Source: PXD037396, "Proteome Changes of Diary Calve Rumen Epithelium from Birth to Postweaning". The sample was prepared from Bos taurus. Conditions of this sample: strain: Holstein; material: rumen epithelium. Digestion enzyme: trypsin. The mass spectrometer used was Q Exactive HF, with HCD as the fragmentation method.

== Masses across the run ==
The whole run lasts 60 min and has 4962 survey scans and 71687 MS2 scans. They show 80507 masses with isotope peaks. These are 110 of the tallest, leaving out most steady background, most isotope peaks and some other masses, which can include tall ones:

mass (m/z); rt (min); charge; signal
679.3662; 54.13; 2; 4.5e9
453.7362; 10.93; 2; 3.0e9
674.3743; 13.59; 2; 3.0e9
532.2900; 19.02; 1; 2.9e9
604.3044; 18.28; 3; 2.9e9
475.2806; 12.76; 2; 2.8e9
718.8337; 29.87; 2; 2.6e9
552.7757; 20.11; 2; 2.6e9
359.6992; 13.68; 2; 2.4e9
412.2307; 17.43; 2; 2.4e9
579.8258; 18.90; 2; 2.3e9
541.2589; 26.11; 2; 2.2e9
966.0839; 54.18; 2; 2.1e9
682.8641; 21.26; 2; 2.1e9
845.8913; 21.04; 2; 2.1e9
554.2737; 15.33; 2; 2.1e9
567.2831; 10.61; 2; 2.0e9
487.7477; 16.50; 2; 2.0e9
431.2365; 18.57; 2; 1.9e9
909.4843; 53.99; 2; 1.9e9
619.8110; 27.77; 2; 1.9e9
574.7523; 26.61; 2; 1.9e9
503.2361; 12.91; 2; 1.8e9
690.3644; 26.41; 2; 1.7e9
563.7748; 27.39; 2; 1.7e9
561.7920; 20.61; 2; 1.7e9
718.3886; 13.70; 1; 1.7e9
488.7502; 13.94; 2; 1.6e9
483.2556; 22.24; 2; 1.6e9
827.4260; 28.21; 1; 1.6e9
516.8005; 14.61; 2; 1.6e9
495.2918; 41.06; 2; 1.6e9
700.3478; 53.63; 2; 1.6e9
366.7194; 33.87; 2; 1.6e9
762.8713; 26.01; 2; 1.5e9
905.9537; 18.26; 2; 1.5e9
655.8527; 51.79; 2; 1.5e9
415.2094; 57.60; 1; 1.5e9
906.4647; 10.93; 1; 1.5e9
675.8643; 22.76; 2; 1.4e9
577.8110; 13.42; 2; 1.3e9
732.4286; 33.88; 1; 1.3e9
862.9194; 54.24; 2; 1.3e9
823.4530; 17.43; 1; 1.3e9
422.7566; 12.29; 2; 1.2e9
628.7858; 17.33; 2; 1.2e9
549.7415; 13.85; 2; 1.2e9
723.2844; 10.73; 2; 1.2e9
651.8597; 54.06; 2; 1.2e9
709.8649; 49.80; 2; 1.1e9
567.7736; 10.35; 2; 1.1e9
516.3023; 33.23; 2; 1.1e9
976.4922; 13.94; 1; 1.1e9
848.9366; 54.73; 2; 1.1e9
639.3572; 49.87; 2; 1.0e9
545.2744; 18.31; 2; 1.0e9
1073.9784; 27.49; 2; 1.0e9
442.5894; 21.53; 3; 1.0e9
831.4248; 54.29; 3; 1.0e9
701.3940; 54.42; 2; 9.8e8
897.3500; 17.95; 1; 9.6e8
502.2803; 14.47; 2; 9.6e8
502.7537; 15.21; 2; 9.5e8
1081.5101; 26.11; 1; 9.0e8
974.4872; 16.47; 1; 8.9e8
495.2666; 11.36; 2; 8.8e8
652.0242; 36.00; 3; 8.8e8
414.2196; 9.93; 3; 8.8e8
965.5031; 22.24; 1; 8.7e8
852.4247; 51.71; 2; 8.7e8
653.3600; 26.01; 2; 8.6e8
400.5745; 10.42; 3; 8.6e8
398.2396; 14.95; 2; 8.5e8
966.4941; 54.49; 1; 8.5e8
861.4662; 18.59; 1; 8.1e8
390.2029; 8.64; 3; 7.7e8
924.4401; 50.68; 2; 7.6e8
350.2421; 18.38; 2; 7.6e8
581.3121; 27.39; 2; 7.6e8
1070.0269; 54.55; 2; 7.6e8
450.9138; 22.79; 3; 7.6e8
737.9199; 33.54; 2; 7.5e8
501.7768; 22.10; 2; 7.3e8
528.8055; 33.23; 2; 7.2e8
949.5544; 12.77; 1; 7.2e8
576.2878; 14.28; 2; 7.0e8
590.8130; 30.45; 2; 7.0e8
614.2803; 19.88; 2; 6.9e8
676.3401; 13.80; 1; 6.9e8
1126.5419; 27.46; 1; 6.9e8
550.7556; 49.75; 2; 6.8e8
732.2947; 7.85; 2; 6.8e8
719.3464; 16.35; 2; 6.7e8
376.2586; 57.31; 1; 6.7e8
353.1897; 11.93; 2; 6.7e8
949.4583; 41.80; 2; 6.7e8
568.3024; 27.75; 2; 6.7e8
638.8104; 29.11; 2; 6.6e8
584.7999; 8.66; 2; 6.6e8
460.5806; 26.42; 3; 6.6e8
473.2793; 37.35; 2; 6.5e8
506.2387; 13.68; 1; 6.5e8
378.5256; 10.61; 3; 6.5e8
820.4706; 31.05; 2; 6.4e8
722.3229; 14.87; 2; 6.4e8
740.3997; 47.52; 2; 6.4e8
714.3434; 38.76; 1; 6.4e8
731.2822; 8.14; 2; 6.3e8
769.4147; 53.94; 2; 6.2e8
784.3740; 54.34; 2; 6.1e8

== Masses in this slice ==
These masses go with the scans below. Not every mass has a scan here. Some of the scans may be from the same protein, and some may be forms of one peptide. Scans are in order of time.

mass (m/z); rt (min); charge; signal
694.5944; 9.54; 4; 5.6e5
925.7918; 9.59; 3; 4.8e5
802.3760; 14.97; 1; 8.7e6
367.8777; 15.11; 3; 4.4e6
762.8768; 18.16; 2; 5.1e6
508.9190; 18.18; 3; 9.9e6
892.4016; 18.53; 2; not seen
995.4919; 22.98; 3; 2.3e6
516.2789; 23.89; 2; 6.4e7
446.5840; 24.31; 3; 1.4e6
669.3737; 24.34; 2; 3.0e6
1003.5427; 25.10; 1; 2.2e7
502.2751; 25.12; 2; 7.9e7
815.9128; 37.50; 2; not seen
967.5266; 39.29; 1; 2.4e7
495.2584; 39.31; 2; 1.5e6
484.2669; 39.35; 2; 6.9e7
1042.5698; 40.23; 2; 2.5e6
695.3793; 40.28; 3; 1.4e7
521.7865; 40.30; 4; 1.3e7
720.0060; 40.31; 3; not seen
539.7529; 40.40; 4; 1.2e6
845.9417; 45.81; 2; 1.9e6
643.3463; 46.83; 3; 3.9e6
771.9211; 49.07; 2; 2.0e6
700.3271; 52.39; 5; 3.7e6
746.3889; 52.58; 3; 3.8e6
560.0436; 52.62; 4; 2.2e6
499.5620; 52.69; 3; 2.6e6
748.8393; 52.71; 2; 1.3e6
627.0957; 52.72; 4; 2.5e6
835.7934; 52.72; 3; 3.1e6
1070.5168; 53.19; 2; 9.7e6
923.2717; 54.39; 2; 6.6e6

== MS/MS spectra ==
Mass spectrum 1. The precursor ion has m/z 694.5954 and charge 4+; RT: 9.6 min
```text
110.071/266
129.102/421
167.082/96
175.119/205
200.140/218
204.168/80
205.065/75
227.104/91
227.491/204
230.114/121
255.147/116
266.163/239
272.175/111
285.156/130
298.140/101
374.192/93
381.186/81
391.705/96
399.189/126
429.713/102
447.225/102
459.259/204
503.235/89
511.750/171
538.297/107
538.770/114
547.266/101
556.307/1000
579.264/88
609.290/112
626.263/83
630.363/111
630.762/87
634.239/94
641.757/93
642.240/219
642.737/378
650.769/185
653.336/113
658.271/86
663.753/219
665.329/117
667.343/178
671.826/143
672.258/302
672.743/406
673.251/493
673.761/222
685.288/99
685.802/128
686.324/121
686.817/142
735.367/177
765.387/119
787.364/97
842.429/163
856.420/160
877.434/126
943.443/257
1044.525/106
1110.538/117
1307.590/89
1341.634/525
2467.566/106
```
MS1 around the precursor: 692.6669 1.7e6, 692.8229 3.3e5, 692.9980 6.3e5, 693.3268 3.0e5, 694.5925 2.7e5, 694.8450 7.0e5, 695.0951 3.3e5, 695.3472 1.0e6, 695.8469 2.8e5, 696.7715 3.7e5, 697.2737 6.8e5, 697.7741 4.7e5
Candidate sequences:
- HKPEATTQEAAAAKPEATSGDQPPSAGK - probable
Annotation:
mz,ion
459.259,y(5)+
556.307,y(6)+
856.420,y(9)+
943.443,y(10)+
1341.634,y(14)+
735.367,y(15)++
877.434,y(19)++
266.163,b(2)+
765.387,b(7)+
447.225,b(8)++
511.750,b(9)++
547.266,b(10)++
1110.538,b(22)++
129.102,y(1)-H2O+
538.297,y(6)-H2O+
667.343,y(7)-NH3+
374.192,b(7)-H2O++
503.235,b(9)-NH3++
609.290,b(12)-H2O++
285.156,int. AAAA
298.140,int. PEA
399.189,int. PEAT
110.071,H immonium

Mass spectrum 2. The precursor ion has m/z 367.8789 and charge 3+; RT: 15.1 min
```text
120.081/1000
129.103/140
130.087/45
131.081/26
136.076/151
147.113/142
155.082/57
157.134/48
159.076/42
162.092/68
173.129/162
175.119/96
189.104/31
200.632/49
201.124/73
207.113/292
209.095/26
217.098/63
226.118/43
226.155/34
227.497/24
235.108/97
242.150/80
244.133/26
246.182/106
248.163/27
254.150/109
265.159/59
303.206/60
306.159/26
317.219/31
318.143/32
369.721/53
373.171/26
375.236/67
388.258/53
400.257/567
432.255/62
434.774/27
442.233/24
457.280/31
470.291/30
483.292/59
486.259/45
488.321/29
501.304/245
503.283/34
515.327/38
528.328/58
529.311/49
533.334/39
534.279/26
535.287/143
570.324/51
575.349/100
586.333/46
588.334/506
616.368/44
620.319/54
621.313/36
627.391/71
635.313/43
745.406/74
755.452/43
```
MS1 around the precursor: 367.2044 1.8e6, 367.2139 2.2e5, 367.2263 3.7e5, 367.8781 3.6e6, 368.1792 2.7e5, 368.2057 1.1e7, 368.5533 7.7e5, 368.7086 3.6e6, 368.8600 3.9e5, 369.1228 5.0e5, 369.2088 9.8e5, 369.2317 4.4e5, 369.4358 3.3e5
Candidate sequences:
- LDKELDAAVK - probable
Annotation:
mz,ion
147.113,y(1)+
246.182,y(2)+
317.219,y(3)+
388.258,y(4)+
503.283,y(5)+
616.368,y(6)+
745.406,y(7)+
486.259,b(4)+
129.103,y(1)-H2O+
130.087,y(1)-NH3+
201.124,a(2)+

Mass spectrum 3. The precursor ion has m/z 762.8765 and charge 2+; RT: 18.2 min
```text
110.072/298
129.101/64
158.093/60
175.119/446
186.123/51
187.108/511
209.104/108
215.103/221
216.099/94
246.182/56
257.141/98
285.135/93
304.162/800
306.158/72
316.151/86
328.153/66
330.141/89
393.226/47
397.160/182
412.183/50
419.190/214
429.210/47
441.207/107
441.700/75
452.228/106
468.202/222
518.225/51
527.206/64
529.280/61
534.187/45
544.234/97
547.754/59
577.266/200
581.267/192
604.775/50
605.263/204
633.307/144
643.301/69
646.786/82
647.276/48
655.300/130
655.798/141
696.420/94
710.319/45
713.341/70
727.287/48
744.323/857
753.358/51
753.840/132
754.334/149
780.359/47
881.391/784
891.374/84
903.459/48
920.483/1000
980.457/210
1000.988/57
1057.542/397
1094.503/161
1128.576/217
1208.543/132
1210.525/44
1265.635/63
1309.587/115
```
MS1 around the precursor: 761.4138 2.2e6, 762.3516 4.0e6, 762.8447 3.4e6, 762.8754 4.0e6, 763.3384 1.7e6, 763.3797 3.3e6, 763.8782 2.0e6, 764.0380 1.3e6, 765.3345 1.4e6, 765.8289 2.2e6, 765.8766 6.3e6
Candidate sequences:
- VC(+57.02)HAHPTLSEAFR - confident
Annotation:
mz,ion
175.119,y(1)+
393.226,y(3)+
920.483,y(8)+
1057.542,y(9)+
529.280,y(9)++
1128.576,y(10)+
1265.635,y(11)+
713.341,y(12)++
397.160,b(3)+
468.202,b(4)+
605.263,b(5)+
158.093,y(1)-NH3+
903.459,y(8)-NH3+
452.228,y(8)-NH3++
577.266,a(5)+
306.158,int. AHP
110.072,H immonium
Probable second peptide in the scan: DVTNNVHYENYR/2 at m/z 762.34, with b(2)+ 215.103, b(3)+ 316.151, b(5)+ 544.234, y(4)+ 581.267, b(6)+ 643.301, b(7)+ 780.359, y(6)+ 881.391, y(7)+ 980.457, y(8)+ 1094.503, y(9)+ 1208.543, y(10)+ 1309.587

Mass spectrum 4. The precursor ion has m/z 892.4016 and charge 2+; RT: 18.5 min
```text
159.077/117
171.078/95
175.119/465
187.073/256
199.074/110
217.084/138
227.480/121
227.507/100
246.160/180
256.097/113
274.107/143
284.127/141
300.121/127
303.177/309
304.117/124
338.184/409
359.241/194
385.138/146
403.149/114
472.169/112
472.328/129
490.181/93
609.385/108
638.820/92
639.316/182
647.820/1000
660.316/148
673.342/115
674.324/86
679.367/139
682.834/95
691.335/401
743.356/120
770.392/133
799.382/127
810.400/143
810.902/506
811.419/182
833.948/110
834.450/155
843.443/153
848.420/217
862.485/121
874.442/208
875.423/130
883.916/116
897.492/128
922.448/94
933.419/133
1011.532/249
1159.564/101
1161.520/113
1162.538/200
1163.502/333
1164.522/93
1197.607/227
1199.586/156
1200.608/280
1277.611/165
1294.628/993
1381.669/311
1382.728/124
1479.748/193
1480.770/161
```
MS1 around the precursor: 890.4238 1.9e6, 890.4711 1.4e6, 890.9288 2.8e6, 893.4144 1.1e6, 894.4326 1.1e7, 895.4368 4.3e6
Candidate sequences:
- DASESPGENC(+57.02)QHLLAR - confident
Annotation:
mz,ion
175.119,y(1)+
246.160,y(2)+
359.241,y(3)+
472.328,y(4)+
609.385,y(5)+
897.492,y(7)+
1011.532,y(8)+
1197.607,y(10)+
1294.628,y(11)+
647.820,y(11)++
1381.669,y(12)+
691.335,y(12)++
799.382,y(14)++
187.073,b(2)+
274.107,b(3)+
403.149,b(4)+
490.181,b(5)+
1277.611,y(11)-NH3+
638.820,y(11)-H2O++
639.316,y(11)-NH3++
682.834,y(12)-NH3++
256.097,b(3)-H2O+
385.138,b(4)-H2O+
472.169,b(5)-H2O+
159.077,a(2)+
199.074,int. SE-H2O
217.084,int. SE
284.127,int. PGE
304.117,int. SES

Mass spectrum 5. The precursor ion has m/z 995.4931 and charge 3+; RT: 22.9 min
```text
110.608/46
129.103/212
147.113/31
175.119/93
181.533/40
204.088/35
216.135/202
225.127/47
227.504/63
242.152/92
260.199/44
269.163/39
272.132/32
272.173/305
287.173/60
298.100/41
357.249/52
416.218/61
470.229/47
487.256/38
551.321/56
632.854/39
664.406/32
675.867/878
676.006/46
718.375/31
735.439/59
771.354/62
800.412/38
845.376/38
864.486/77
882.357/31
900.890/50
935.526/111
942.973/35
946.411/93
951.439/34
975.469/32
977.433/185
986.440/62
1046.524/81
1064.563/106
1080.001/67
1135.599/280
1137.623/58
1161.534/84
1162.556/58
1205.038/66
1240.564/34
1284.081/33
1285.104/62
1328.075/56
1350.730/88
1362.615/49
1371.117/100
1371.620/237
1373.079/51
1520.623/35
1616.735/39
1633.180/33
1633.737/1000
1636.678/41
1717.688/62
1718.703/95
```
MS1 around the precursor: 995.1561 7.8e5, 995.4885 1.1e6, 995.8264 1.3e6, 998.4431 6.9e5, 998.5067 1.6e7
Candidate sequences: no peptide assigned

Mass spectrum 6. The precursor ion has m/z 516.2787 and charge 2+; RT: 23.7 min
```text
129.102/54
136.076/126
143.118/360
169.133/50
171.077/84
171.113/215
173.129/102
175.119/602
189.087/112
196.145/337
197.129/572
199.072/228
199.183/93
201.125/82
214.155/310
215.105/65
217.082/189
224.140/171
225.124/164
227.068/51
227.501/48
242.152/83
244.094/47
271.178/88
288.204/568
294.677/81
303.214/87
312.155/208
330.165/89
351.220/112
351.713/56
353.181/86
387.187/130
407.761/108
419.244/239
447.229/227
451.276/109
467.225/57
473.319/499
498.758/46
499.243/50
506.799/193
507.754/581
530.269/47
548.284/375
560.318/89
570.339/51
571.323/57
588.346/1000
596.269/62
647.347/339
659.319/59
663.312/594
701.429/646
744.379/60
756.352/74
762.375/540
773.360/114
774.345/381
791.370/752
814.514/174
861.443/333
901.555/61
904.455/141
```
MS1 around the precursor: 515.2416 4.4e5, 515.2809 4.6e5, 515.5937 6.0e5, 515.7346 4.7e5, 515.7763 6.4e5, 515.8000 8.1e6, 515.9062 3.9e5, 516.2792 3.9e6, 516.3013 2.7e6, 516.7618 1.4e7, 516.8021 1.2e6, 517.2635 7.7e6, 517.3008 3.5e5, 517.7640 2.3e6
Candidate sequences:
- GIVDSISGQR - confident
Annotation:
mz,ion
175.119,y(1)+
447.229,y(4)+
560.318,y(5)+
647.347,y(6)+
762.375,y(7)+
861.443,y(8)+
171.113,b(2)+
143.118,a(2)+
Probable second peptide in the scan: ESLIDGIKR/2 at m/z 515.80, with b(2)+ 217.082, y(2)+ 303.214, b(3)+ 330.165, y(4)+ 473.319, y(5)+ 588.346, y(6)+ 701.429, y(7)+ 814.514

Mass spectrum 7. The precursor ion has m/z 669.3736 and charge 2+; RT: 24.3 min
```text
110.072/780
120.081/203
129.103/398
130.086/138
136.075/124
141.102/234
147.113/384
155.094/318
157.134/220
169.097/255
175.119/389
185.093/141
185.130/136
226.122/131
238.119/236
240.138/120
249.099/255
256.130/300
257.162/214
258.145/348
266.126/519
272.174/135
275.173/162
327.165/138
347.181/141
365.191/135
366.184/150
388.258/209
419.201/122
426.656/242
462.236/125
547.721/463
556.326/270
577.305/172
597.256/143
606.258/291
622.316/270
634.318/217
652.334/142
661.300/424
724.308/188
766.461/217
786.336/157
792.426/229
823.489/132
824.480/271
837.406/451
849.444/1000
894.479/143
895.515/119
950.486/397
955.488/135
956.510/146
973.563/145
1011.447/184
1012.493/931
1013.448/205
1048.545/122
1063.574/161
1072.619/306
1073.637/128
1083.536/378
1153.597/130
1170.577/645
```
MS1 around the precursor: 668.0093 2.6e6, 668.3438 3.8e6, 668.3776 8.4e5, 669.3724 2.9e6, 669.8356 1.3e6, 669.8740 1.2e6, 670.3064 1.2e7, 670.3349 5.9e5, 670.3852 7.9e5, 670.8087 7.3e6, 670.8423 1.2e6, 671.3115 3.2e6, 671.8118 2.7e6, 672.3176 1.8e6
Candidate sequences:
- HQVQAC(+57.02)LLLQK - confident
Annotation:
mz,ion
147.113,y(1)+
275.173,y(2)+
388.258,y(3)+
973.563,y(8)+
1072.619,y(9)+
266.126,b(2)+
365.191,b(3)+
724.308,b(6)+
837.406,b(7)+
419.201,b(7)++
950.486,b(8)+
1063.574,b(9)+
129.103,y(1)-H2O+
130.086,y(1)-NH3+
257.162,y(2)-H2O+
258.145,y(2)-NH3+
956.510,y(8)-NH3+
249.099,b(2)-NH3+
347.181,b(3)-H2O+
110.072,H immonium

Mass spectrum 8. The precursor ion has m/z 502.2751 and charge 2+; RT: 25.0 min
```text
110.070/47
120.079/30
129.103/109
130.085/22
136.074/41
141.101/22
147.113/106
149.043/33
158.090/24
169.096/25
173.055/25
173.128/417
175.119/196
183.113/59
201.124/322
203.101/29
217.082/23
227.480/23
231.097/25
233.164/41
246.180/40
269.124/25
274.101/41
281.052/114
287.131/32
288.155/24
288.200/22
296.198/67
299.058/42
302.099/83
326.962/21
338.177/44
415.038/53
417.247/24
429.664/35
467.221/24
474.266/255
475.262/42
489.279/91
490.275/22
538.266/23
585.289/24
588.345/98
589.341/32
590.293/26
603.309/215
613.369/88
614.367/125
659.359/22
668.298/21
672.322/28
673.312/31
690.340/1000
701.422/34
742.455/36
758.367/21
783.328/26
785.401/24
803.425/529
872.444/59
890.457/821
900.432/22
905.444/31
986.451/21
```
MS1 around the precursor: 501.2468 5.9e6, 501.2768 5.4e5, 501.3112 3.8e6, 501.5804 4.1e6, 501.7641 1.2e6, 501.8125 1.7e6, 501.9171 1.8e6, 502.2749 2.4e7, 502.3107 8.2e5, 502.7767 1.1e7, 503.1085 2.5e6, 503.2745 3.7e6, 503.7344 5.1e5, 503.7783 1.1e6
Candidate sequences:
- ISISEGIER - confident
Annotation:
mz,ion
175.119,y(1)+
417.247,y(3)+
474.266,y(4)+
603.309,y(5)+
690.340,y(6)+
803.425,y(7)+
890.457,y(8)+
201.124,b(2)+
158.090,y(1)-NH3+
287.131,y(2)-NH3+
673.312,y(6)-NH3+
872.444,y(8)-H2O+
183.113,b(2)-H2O+
296.198,b(3)-H2O+
173.128,a(2)+
217.082,int. SE
274.101,int. SEG
288.155,int. SIS

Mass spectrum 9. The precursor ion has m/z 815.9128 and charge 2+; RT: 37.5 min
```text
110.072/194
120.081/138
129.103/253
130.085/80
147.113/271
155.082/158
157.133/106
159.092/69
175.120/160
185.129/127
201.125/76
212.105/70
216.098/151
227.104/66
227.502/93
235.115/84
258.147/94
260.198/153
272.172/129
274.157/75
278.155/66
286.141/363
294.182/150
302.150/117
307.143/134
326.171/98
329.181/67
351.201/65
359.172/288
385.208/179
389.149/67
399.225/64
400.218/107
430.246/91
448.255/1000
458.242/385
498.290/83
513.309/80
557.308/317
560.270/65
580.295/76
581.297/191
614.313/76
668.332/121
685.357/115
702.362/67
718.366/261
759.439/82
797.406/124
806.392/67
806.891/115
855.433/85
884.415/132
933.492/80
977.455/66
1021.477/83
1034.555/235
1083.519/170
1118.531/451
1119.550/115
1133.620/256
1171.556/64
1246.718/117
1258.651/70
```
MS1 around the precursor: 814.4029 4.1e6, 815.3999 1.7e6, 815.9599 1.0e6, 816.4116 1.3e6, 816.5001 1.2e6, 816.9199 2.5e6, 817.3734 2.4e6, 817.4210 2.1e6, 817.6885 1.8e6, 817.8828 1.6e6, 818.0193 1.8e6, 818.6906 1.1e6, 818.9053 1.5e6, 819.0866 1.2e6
Candidate sequences:
- ALTNLPHTDFTLC(+57.02)K - confident
Annotation:
mz,ion
147.113,y(1)+
307.143,y(2)+
884.415,y(7)+
1021.477,y(8)+
1118.531,y(9)+
185.129,b(2)+
400.218,b(4)+
513.309,b(5)+
129.103,y(1)-H2O+
130.085,y(1)-NH3+
157.133,a(2)+
329.181,int. LTN
110.072,H immonium
120.081,F immonium

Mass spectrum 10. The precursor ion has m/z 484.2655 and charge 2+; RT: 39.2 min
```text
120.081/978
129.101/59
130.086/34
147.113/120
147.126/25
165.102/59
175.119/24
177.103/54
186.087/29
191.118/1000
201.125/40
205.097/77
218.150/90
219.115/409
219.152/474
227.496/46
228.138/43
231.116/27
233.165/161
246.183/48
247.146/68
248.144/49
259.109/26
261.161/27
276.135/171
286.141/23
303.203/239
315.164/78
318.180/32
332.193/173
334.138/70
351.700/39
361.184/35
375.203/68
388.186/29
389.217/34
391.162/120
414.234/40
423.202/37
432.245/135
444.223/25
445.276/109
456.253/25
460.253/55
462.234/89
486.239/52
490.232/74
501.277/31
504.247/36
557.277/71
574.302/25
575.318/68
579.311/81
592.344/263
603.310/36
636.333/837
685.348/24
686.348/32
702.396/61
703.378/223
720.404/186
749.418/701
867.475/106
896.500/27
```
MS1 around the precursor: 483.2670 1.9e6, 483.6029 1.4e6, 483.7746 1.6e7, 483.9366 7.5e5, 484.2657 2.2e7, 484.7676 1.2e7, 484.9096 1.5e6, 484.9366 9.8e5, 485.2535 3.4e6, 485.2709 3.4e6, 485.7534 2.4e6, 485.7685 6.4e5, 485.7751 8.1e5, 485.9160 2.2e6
Candidate sequences:
- AFIGFEGVK - confident
Annotation:
mz,ion
147.113,y(1)+
246.183,y(2)+
303.203,y(3)+
432.245,y(4)+
579.311,y(5)+
636.333,y(6)+
749.418,y(7)+
896.500,y(8)+
219.115,b(2)+
332.193,b(3)+
389.217,b(4)+
129.101,y(1)-H2O+
130.086,y(1)-NH3+
414.234,y(4)-H2O+
191.118,a(2)+
177.103,int. GF-CO
205.097,int. GF
233.165,int. FI-CO
261.161,int. FI
286.141,int. EGV
318.180,int. FIG
334.138,int. GFE
391.162,int. GFEG
120.081,F immonium
Probable second peptide in the scan: VFQFLNAK/2 at m/z 483.78, with y(2)+ 218.150, b(2)+ 247.146, b(3)+ 375.203, y(4)+ 445.276, y(5)+ 592.344, y(6)+ 720.404, y(7)+ 867.475

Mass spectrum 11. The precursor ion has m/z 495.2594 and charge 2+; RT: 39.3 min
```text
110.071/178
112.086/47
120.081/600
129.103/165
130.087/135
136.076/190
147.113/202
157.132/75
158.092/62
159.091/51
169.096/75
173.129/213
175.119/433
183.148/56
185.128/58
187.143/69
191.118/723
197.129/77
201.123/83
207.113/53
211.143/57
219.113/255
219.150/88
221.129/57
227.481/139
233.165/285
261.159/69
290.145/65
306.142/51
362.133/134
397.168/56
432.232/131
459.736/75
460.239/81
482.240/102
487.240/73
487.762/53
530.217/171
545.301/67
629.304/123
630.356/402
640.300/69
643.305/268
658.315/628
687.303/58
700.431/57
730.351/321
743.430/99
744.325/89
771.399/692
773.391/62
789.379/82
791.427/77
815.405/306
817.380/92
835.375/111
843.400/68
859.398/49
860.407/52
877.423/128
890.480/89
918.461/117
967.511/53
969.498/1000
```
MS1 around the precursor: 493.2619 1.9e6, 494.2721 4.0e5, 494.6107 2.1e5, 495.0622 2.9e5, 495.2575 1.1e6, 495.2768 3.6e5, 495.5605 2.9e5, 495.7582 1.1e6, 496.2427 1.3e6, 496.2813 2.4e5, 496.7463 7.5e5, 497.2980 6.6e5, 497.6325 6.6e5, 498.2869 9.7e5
Relative to scan 10, this peptide measures about 21.99 Da heavier. Shared peaks include that scan's b(2)+ and y(1)+. Moved by the same mass: that scan's y(6)+ to 658.315, y(7)+ to 771.399.
Candidate sequences:
- AFIGFEGVK with a sodium ion in place of a proton (+21.982 Da); the site is not settled - probable
Annotation:
mz,ion
147.113,y(1)+
658.315,y(6)+
771.399,y(7)+
918.461,y(8)+
459.736,y(8)++
219.113,b(2)+
687.303,b(6)+
744.325,b(7)+
843.400,b(8)+
129.103,y(1)-H2O+
130.087,y(1)-NH3+
640.300,y(6)-H2O+
191.118,a(2)+
815.405,a(8)+
120.081,F immonium
460.239,y(8)++ isotope

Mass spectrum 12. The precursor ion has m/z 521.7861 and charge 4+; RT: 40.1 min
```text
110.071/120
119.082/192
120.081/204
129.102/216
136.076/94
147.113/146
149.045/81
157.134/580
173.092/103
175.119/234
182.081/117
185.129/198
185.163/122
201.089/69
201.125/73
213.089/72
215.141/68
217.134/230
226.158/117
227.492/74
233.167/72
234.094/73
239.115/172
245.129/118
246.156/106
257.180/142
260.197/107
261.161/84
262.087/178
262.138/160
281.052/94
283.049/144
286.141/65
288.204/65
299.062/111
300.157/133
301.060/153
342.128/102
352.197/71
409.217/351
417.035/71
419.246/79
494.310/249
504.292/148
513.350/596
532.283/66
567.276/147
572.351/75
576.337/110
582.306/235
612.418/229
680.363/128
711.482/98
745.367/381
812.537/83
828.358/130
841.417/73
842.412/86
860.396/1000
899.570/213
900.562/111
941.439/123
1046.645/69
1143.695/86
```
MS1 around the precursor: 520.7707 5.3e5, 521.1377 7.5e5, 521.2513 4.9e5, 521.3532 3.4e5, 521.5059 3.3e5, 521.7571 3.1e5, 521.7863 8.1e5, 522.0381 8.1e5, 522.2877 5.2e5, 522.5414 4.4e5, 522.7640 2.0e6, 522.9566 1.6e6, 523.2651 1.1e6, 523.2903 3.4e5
Candidate sequences:
- TC(+57.02)PKPDELPFSTVVPLKR - confident
Annotation:
mz,ion
175.119,y(1)+
513.350,y(4)+
257.180,y(4)++
612.418,y(5)+
711.482,y(6)+
812.537,y(7)+
899.570,y(8)+
1046.645,y(9)+
1143.695,y(10)+
572.351,y(10)++
262.087,b(2)+
828.358,b(7)+
941.439,b(8)+
234.094,a(2)+
342.128,int. PDE
567.276,int. PKPDE
680.363,int. PKPDEL
120.081,F immonium
Probable second peptide in the scan: ALDYYMLR/2 at m/z 522.76, with b(2)+ 185.129, y(2)+ 288.204, b(3)+ 300.157, y(3)+ 419.246, y(4)+ 582.306, y(5)+ 745.367, y(6)+ 860.396

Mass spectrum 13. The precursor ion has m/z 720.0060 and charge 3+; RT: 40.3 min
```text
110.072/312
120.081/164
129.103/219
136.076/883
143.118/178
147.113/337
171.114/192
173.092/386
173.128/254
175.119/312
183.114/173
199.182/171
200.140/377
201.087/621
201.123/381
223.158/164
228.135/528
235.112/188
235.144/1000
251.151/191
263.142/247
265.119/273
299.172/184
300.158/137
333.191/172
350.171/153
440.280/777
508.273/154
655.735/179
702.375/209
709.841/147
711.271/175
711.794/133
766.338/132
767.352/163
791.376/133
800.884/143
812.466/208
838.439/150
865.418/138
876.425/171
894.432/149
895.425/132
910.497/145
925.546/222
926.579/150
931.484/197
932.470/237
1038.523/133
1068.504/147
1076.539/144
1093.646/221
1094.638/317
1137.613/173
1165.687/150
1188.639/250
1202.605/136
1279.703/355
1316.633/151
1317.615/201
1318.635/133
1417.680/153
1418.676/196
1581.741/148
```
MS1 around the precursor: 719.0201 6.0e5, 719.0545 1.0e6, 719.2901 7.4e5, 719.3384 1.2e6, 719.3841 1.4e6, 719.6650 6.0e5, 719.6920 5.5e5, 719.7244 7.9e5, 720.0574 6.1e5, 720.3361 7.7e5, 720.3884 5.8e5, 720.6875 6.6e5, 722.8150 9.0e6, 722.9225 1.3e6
Candidate sequences:
- AEVQEGLEFMQHSEAHWK at M+2 - possible
Annotation:
mz,ion
147.113,y(1)+
333.191,y(2)+
894.432,y(7)+
201.087,b(2)+
300.158,b(3)+
129.103,y(1)-H2O+
876.425,y(7)-H2O+
1581.741,y(13)-H2O+
791.376,y(13)-H2O++
173.092,a(2)+
110.072,H immonium
120.081,F immonium

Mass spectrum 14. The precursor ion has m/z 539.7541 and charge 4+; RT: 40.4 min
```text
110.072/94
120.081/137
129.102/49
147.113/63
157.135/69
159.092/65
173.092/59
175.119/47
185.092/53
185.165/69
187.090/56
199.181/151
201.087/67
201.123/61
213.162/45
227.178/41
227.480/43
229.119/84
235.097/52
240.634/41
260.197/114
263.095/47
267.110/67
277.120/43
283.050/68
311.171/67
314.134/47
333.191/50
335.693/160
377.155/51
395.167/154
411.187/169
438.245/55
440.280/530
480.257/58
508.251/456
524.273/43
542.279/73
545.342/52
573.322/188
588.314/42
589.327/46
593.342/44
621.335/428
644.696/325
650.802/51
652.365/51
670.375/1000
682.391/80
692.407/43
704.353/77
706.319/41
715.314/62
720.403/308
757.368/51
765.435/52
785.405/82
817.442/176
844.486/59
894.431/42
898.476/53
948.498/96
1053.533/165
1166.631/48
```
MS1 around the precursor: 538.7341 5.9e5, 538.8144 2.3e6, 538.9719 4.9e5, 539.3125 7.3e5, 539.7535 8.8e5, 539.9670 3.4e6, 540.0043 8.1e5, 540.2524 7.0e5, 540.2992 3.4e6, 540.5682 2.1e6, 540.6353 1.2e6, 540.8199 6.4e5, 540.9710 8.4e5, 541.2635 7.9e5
Candidate sequences:
- AEVQEGLEFMQHSEAHWK - probable
Annotation:
mz,ion
147.113,y(1)+
333.191,y(2)+
757.368,y(6)+
894.431,y(7)+
650.802,y(10)++
715.314,y(11)++
201.087,b(2)+
129.102,y(1)-H2O+
706.319,y(11)-H2O++
411.187,b(4)-NH3+
173.092,a(2)+
110.072,H immonium
120.081,F immonium
159.092,W immonium
Probable second peptide in the scan: HEQILVLDPPTDLK/3 at m/z 539.97, with y(2)+ 260.197, b(2)+ 267.110, b(3)+ 395.167, b(4)+ 508.251, b(5)+ 621.335, y(6)+ 670.375, b(6)+ 720.403, y(7)+ 785.405

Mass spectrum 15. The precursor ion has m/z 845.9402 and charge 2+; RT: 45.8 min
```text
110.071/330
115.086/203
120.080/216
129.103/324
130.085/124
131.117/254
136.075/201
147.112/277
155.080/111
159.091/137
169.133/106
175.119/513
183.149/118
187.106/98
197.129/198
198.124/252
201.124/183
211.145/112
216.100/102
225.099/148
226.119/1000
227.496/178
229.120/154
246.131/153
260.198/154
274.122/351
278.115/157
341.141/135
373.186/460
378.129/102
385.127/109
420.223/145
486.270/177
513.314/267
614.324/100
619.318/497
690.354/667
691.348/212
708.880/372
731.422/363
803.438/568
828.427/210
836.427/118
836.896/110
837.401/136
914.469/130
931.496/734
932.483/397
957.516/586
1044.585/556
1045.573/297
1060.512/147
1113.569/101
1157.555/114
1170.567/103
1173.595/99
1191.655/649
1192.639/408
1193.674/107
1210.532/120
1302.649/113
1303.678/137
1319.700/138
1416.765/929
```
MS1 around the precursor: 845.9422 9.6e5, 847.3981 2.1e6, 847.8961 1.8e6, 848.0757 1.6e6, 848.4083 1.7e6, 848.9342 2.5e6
Candidate sequences:
- LC(+57.02)PQFLQLAGANTTR at M+1 - confident
Annotation:
mz,ion
175.119,y(1)+
619.318,y(6)+
690.354,y(7)+
803.438,y(8)+
931.496,y(9)+
1044.585,y(10)+
1191.655,y(11)+
1319.700,y(12)+
1416.765,y(13)+
708.880,y(13)++
274.122,b(2)+
914.469,y(9)-NH3+
246.131,a(2)+
836.427,precursor-H2O++
373.186,int. PQF
486.270,int. PQFL
120.080,F immonium

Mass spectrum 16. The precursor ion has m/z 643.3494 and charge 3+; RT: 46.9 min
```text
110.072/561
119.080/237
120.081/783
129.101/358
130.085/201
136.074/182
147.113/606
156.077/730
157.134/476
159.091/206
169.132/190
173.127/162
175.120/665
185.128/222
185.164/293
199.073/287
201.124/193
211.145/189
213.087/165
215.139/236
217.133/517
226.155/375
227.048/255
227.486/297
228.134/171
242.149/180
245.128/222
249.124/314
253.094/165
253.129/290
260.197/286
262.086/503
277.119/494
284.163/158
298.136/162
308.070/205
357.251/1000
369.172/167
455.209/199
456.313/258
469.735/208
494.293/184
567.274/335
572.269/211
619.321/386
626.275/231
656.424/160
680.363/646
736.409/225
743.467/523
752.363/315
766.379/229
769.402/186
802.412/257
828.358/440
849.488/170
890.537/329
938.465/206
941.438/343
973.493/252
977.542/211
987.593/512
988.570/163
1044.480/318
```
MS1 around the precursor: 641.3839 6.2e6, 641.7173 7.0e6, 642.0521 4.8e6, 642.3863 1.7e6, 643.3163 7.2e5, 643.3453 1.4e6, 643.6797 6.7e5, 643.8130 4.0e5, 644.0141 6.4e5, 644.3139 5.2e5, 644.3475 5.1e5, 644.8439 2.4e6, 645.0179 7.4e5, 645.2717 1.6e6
Compared with scan 12, this peptide measures about 156.09 Da lighter. Recurring here: scan 12's b(2)+, b(7)+ and b(8)+. Moved by the same mass: that scan's y(4)+ to 357.251 (y(3)+ here), y(8)+ to 743.467 (y(7)+ here), y(9)+ to 890.537 (y(8)+ here), y(10)+ to 987.593 (y(9)+ here).
Candidate sequences:
- TC(+57.02)PKPDELPFSTVVPLK - confident
Annotation:
mz,ion
147.113,y(1)+
260.197,y(2)+
357.251,y(3)+
456.313,y(4)+
743.467,y(7)+
890.537,y(8)+
987.593,y(9)+
494.293,y(9)++
262.086,b(2)+
828.358,b(7)+
941.438,b(8)+
130.085,y(1)-NH3+
567.274,int. PKPDE
680.363,int. PKPDEL
120.081,F immonium

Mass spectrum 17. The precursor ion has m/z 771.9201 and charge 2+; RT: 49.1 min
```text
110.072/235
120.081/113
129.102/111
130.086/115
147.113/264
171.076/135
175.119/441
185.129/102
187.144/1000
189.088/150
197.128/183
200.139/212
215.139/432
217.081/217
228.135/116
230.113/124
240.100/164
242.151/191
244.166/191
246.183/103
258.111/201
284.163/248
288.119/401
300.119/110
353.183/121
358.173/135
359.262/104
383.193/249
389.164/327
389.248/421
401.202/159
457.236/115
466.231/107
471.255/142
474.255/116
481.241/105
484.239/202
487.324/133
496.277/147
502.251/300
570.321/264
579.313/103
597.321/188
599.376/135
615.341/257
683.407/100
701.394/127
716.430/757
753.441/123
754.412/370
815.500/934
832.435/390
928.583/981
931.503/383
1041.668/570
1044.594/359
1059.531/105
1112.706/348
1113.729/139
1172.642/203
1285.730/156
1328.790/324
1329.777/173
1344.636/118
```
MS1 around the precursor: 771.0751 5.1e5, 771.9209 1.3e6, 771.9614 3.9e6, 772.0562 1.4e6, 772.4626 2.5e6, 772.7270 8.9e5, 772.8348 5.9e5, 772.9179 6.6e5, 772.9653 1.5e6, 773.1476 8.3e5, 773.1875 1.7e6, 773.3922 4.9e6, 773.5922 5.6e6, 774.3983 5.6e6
Candidate sequences:
- EQLQLVMQGDLIR - confident
Annotation:
mz,ion
175.119,y(1)+
701.394,y(6)+
832.435,y(7)+
931.503,y(8)+
1044.594,y(9)+
1172.642,y(10)+
1285.730,y(11)+
258.111,b(2)+
240.100,b(2)-H2O+
353.183,b(3)-H2O+
481.241,b(4)-H2O+
230.113,a(2)+
Probable second peptide in the scan: ITSEALLVTQQLVK/2 at m/z 771.96, with y(1)+ 147.113, b(2)+ 215.139, y(2)+ 246.183, y(4)+ 487.324, b(5)+ 502.251, y(6)+ 716.430, y(7)+ 815.500, y(8)+ 928.583, y(9)+ 1041.668, y(10)+ 1112.706

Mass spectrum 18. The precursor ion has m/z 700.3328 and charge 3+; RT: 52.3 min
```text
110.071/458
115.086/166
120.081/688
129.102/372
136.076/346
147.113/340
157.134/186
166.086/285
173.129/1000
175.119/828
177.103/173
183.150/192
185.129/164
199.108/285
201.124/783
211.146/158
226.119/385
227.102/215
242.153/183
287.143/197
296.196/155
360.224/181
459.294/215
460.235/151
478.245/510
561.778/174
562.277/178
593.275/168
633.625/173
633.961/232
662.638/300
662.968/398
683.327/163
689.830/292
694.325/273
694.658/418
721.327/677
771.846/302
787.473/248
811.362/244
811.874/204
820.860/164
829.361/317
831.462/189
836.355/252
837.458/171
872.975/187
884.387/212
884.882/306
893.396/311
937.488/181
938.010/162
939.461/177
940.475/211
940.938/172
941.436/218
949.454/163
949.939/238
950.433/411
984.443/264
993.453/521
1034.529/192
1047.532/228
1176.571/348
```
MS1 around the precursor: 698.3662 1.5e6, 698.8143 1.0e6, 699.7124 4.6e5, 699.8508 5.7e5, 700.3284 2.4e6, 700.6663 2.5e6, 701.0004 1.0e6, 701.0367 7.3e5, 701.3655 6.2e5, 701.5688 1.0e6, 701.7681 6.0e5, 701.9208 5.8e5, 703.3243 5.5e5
Candidate sequences:
- LSLQDAVSQGLIDQDMATR with a potassium ion in place of a proton (+37.956 Da) (unlocalised) - probable
Annotation:
mz,ion
175.119,y(1)+
478.245,y(4)+
593.275,y(5)+
721.327,y(6)+
836.355,y(7)+
829.361,y(15)++
893.396,y(16)++
949.939,y(17)++
633.625,y(17)+++
993.453,y(18)++
662.638,y(18)+++
201.124,b(2)+
460.235,y(4)-H2O+
820.860,y(15)-NH3++
884.387,y(16)-H2O++
884.882,y(16)-NH3++
940.938,y(17)-H2O++
984.443,y(18)-H2O++
296.196,b(3)-H2O+
173.129,a(2)+
694.325,precursor-H2O+++
694.658,precursor-NH3+++
633.961,y(17)+++ isotope
662.968,y(18)+++ isotope
941.436,y(17)-H2O++ isotope
950.433,y(17)++ isotope

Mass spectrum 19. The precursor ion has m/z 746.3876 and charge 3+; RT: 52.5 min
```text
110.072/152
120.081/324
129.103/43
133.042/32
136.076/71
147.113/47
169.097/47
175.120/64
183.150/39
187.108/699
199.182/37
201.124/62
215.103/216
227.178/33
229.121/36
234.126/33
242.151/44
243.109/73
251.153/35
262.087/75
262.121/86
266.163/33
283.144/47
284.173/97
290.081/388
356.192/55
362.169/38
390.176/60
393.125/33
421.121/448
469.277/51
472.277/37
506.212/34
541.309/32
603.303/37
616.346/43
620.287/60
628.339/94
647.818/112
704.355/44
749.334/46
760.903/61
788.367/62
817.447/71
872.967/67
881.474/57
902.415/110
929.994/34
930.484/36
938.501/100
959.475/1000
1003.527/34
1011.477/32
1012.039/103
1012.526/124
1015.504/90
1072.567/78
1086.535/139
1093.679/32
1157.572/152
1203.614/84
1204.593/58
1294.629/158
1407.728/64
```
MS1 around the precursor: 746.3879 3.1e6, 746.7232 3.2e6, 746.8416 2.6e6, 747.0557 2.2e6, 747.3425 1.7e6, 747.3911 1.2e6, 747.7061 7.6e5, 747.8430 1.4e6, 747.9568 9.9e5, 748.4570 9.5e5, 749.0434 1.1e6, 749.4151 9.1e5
Candidate sequences:
- DVFNQLLIHAALNC(+57.02)SSGLHK - confident
Annotation:
mz,ion
147.113,y(1)+
284.173,y(2)+
541.309,y(5)+
628.339,y(6)+
788.367,y(7)+
902.415,y(8)+
1015.504,y(9)+
1086.535,y(10)+
1157.572,y(11)+
1294.629,y(12)+
647.818,y(12)++
1407.728,y(13)+
704.355,y(13)++
760.903,y(14)++
817.447,y(15)++
881.474,y(16)++
938.501,y(17)++
1012.039,y(18)++
215.103,b(2)+
362.169,b(3)+
129.103,y(1)-H2O+
266.163,y(2)-H2O+
872.967,y(16)-NH3++
929.994,y(17)-NH3++
1003.527,y(18)-NH3++
187.108,a(2)+
199.182,int. LL-CO
227.178,int. LL
242.151,int. QL
243.109,int. NQ
356.192,int. NQL
390.176,int. FNQ
469.277,int. NQLL
110.072,H immonium
120.081,F immonium
133.042,C(cam) immonium
Probable second peptide in the scan: C(+57.02)EMIPIEWVC(+57.02)R/2 at m/z 746.84, with y(1)+ 175.120, b(2)+ 290.081, b(3)+ 421.121, y(5)+ 749.334, y(7)+ 959.475, y(8)+ 1072.567

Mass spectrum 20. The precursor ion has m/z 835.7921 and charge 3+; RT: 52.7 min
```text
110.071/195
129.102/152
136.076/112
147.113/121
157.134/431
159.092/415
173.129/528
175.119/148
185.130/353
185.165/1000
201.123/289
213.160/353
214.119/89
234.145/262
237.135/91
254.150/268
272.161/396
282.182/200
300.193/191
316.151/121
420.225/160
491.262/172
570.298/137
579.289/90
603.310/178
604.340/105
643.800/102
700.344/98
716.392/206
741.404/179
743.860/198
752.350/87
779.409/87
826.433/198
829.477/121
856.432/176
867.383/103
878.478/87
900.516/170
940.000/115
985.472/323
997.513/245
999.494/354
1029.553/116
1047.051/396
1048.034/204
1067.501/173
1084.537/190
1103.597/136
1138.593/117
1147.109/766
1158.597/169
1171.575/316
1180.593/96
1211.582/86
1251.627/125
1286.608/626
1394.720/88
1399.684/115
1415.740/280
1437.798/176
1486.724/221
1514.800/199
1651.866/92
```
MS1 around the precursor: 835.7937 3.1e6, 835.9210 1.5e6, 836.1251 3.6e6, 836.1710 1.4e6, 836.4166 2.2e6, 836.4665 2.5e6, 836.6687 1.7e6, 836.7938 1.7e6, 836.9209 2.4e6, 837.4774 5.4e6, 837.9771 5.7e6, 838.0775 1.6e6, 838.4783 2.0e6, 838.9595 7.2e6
Candidate sequences:
- LVSIVDNLHVEKEEALIEEVAR - confident
Annotation:
mz,ion
175.119,y(1)+
603.310,y(5)+
716.392,y(6)+
829.477,y(7)+
900.516,y(8)+
1029.553,y(9)+
1158.597,y(10)+
1415.740,y(12)+
1514.800,y(13)+
1651.866,y(14)+
826.433,y(14)++
940.000,y(16)++
997.513,y(17)++
1047.051,y(18)++
1103.597,y(19)++
1147.109,y(20)++
213.160,b(2)+
300.193,b(3)+
741.404,b(7)+
1138.593,y(20)-NH3++
282.182,b(3)-H2O+
185.165,a(2)+
157.134,int. AL-CO
173.129,int. SI-CO
185.130,int. AL
201.123,int. SI
237.135,int. HV
110.071,H immonium

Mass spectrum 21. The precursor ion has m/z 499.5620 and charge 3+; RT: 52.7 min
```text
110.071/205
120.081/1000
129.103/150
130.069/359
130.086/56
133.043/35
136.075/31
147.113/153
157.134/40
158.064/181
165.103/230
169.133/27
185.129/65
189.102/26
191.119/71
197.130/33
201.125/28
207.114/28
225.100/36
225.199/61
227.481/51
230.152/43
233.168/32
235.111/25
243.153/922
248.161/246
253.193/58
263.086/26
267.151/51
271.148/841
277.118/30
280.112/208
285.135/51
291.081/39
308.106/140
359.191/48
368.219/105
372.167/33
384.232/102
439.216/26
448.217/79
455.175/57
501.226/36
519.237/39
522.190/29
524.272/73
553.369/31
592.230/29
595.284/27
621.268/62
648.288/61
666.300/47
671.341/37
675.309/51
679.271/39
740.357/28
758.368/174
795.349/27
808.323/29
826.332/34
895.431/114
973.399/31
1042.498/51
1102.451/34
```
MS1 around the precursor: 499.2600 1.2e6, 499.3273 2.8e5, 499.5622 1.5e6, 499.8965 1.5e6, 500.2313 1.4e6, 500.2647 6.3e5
Candidate sequences:
- FC(+57.02)FFHSFFETK - confident
Annotation:
mz,ion
147.113,y(1)+
248.161,y(2)+
189.102,y(3)++
524.272,y(4)+
671.341,y(5)+
758.368,y(6)+
895.431,y(7)+
448.217,y(7)++
1042.498,y(8)+
595.284,y(9)++
675.309,y(10)++
308.106,b(2)+
455.175,b(3)+
826.332,b(6)+
973.399,b(7)+
129.103,y(1)-H2O+
130.086,y(1)-NH3+
230.152,y(2)-H2O+
359.191,y(3)-H2O+
740.357,y(6)-H2O+
439.216,y(7)-H2O++
666.300,y(10)-H2O++
808.323,b(6)-H2O+
1102.451,b(8)-H2O+
280.112,a(2)+
277.118,int. FE
285.135,int. FH
372.167,int. FHS
519.237,int. FFHS
592.230,int. C(+57.02)FFH
110.071,H immonium
120.081,F immonium
133.043,C(cam) immonium

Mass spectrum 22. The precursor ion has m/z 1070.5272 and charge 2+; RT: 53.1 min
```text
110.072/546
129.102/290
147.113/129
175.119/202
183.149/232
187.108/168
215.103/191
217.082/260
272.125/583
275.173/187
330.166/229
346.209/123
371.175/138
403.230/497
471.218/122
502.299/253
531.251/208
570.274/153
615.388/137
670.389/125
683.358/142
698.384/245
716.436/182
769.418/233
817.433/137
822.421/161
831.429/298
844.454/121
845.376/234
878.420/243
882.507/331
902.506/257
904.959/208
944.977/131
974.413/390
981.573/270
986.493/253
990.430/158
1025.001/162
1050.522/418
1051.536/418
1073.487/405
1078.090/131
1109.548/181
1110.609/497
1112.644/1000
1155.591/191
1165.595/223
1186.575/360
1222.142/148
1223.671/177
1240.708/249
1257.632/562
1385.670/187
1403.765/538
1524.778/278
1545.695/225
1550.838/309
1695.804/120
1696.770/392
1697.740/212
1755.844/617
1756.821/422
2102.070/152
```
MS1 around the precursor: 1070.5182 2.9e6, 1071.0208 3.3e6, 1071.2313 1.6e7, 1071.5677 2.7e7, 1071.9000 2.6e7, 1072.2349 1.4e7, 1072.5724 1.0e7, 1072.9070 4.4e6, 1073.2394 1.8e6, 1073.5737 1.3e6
Candidate sequences:
- DVGLPLC(+57.02)QALVEAQDGSPDR - confident
Annotation:
mz,ion
175.119,y(1)+
531.251,y(5)+
845.376,y(8)+
974.413,y(9)+
1073.487,y(10)+
1186.575,y(11)+
1385.670,y(13)+
1545.695,y(14)+
1755.844,y(16)+
878.420,y(16)++
215.103,b(2)+
272.125,b(3)+
1050.522,b(10)-NH3+
187.108,a(2)+
371.175,int. PLC(+57.02)
570.274,int. PLC(+57.02)QA
683.358,int. PLC(+57.02)QAL

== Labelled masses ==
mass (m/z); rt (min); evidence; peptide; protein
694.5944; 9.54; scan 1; HKPEATTQEAAAAKPEATSGDQPPSAGK; MYBBP1A
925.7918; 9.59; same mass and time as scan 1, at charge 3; HKPEATTQEAAAAKPEATSGDQPPSAGK; MYBBP1A
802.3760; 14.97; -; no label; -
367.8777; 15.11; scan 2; LDKELDAAVK; Tetratricopeptide repeat protein 38 (Q0V7L6)
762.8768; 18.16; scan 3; VC(+57.02)HAHPTLSEAFR; DLD
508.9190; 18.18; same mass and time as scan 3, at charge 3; VC(+57.02)HAHPTLSEAFR; DLD
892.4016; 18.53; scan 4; DASESPGENC(+57.02)QHLLAR; Tetratricopeptide repeat protein 38 (Q0V7L6)
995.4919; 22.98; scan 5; no label; -
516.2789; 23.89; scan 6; GIVDSISGQR; DSP
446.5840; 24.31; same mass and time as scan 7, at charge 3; HQVQAC(+57.02)LLLQK; MYBBP1A
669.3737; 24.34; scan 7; HQVQAC(+57.02)LLLQK; MYBBP1A
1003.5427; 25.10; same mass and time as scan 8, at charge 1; ISISEGIER; DSP
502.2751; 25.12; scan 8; ISISEGIER; DSP
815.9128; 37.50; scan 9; ALTNLPHTDFTLC(+57.02)K; EIF3K
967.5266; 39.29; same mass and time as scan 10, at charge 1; AFIGFEGVK; DSP
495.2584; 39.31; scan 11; AFIGFEGVK with a sodium ion in place of a proton (+21.982 Da) (unlocalised); DSP
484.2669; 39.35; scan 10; AFIGFEGVK; DSP
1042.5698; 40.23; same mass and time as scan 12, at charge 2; TC(+57.02)PKPDELPFSTVVPLKR; APOH
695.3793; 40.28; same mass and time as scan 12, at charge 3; TC(+57.02)PKPDELPFSTVVPLKR; APOH
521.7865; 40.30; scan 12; TC(+57.02)PKPDELPFSTVVPLKR; APOH
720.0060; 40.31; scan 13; AEVQEGLEFMQHSEAHWK at M+2 (only a guess); Tetratricopeptide repeat protein 38 (Q0V7L6), if the peptide is right
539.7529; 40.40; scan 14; AEVQEGLEFMQHSEAHWK; Tetratricopeptide repeat protein 38 (Q0V7L6)
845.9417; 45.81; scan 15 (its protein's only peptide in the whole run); LC(+57.02)PQFLQLAGANTTR at M+1; STAMBP (rests on one peptide)
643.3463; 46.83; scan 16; TC(+57.02)PKPDELPFSTVVPLK; APOH
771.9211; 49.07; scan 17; EQLQLVMQGDLIR; MYBBP1A
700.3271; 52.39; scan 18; LSLQDAVSQGLIDQDMATR with a potassium ion in place of a proton (+37.956 Da); the site is not settled; DSP
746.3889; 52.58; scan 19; DVFNQLLIHAALNC(+57.02)SSGLHK; Tetratricopeptide repeat protein 38 (Q0V7L6)
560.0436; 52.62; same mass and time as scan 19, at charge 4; DVFNQLLIHAALNC(+57.02)SSGLHK; Tetratricopeptide repeat protein 38 (Q0V7L6)
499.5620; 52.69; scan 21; FC(+57.02)FFHSFFETK; MYBBP1A
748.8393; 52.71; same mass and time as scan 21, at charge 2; FC(+57.02)FFHSFFETK; MYBBP1A
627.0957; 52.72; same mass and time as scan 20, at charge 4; LVSIVDNLHVEKEEALIEEVAR; MYBBP1A
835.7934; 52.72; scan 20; LVSIVDNLHVEKEEALIEEVAR; MYBBP1A
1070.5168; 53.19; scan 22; DVGLPLC(+57.02)QALVEAQDGSPDR; Tetratricopeptide repeat protein 38 (Q0V7L6)
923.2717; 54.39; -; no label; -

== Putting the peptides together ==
- Scans 1, 7, 17, 20 and 21: 5 peptides of MYB binding protein 1a (MYBBP1A, E1BKX3). These scans cover residues 323-335, 460-492, 1039-1049 and 1201-1228 of its 1353 residues.
- Scans 2, 4, 14, 19 and 22: 5 peptides of Tetratricopeptide repeat protein 38 (FLJ20699, Q0V7L6). These scans cover residues 85-94, 228-245, 358-393 and 416-435 of its 460 residues. Scan 13 may belong here too.
- Scans 6, 8, 10, 11 and 18: 4 peptides of Desmoplakin (DSP, E1BKT9). These scans cover residues 2649-2667, 2687-2705 and 2712-2720 of its 2889 residues.
- Scans 12 and 16: 2 peptides of Beta-2-glycoprotein 1 (APOH, P17690). These scans cover residues 22-39 of its 345 residues.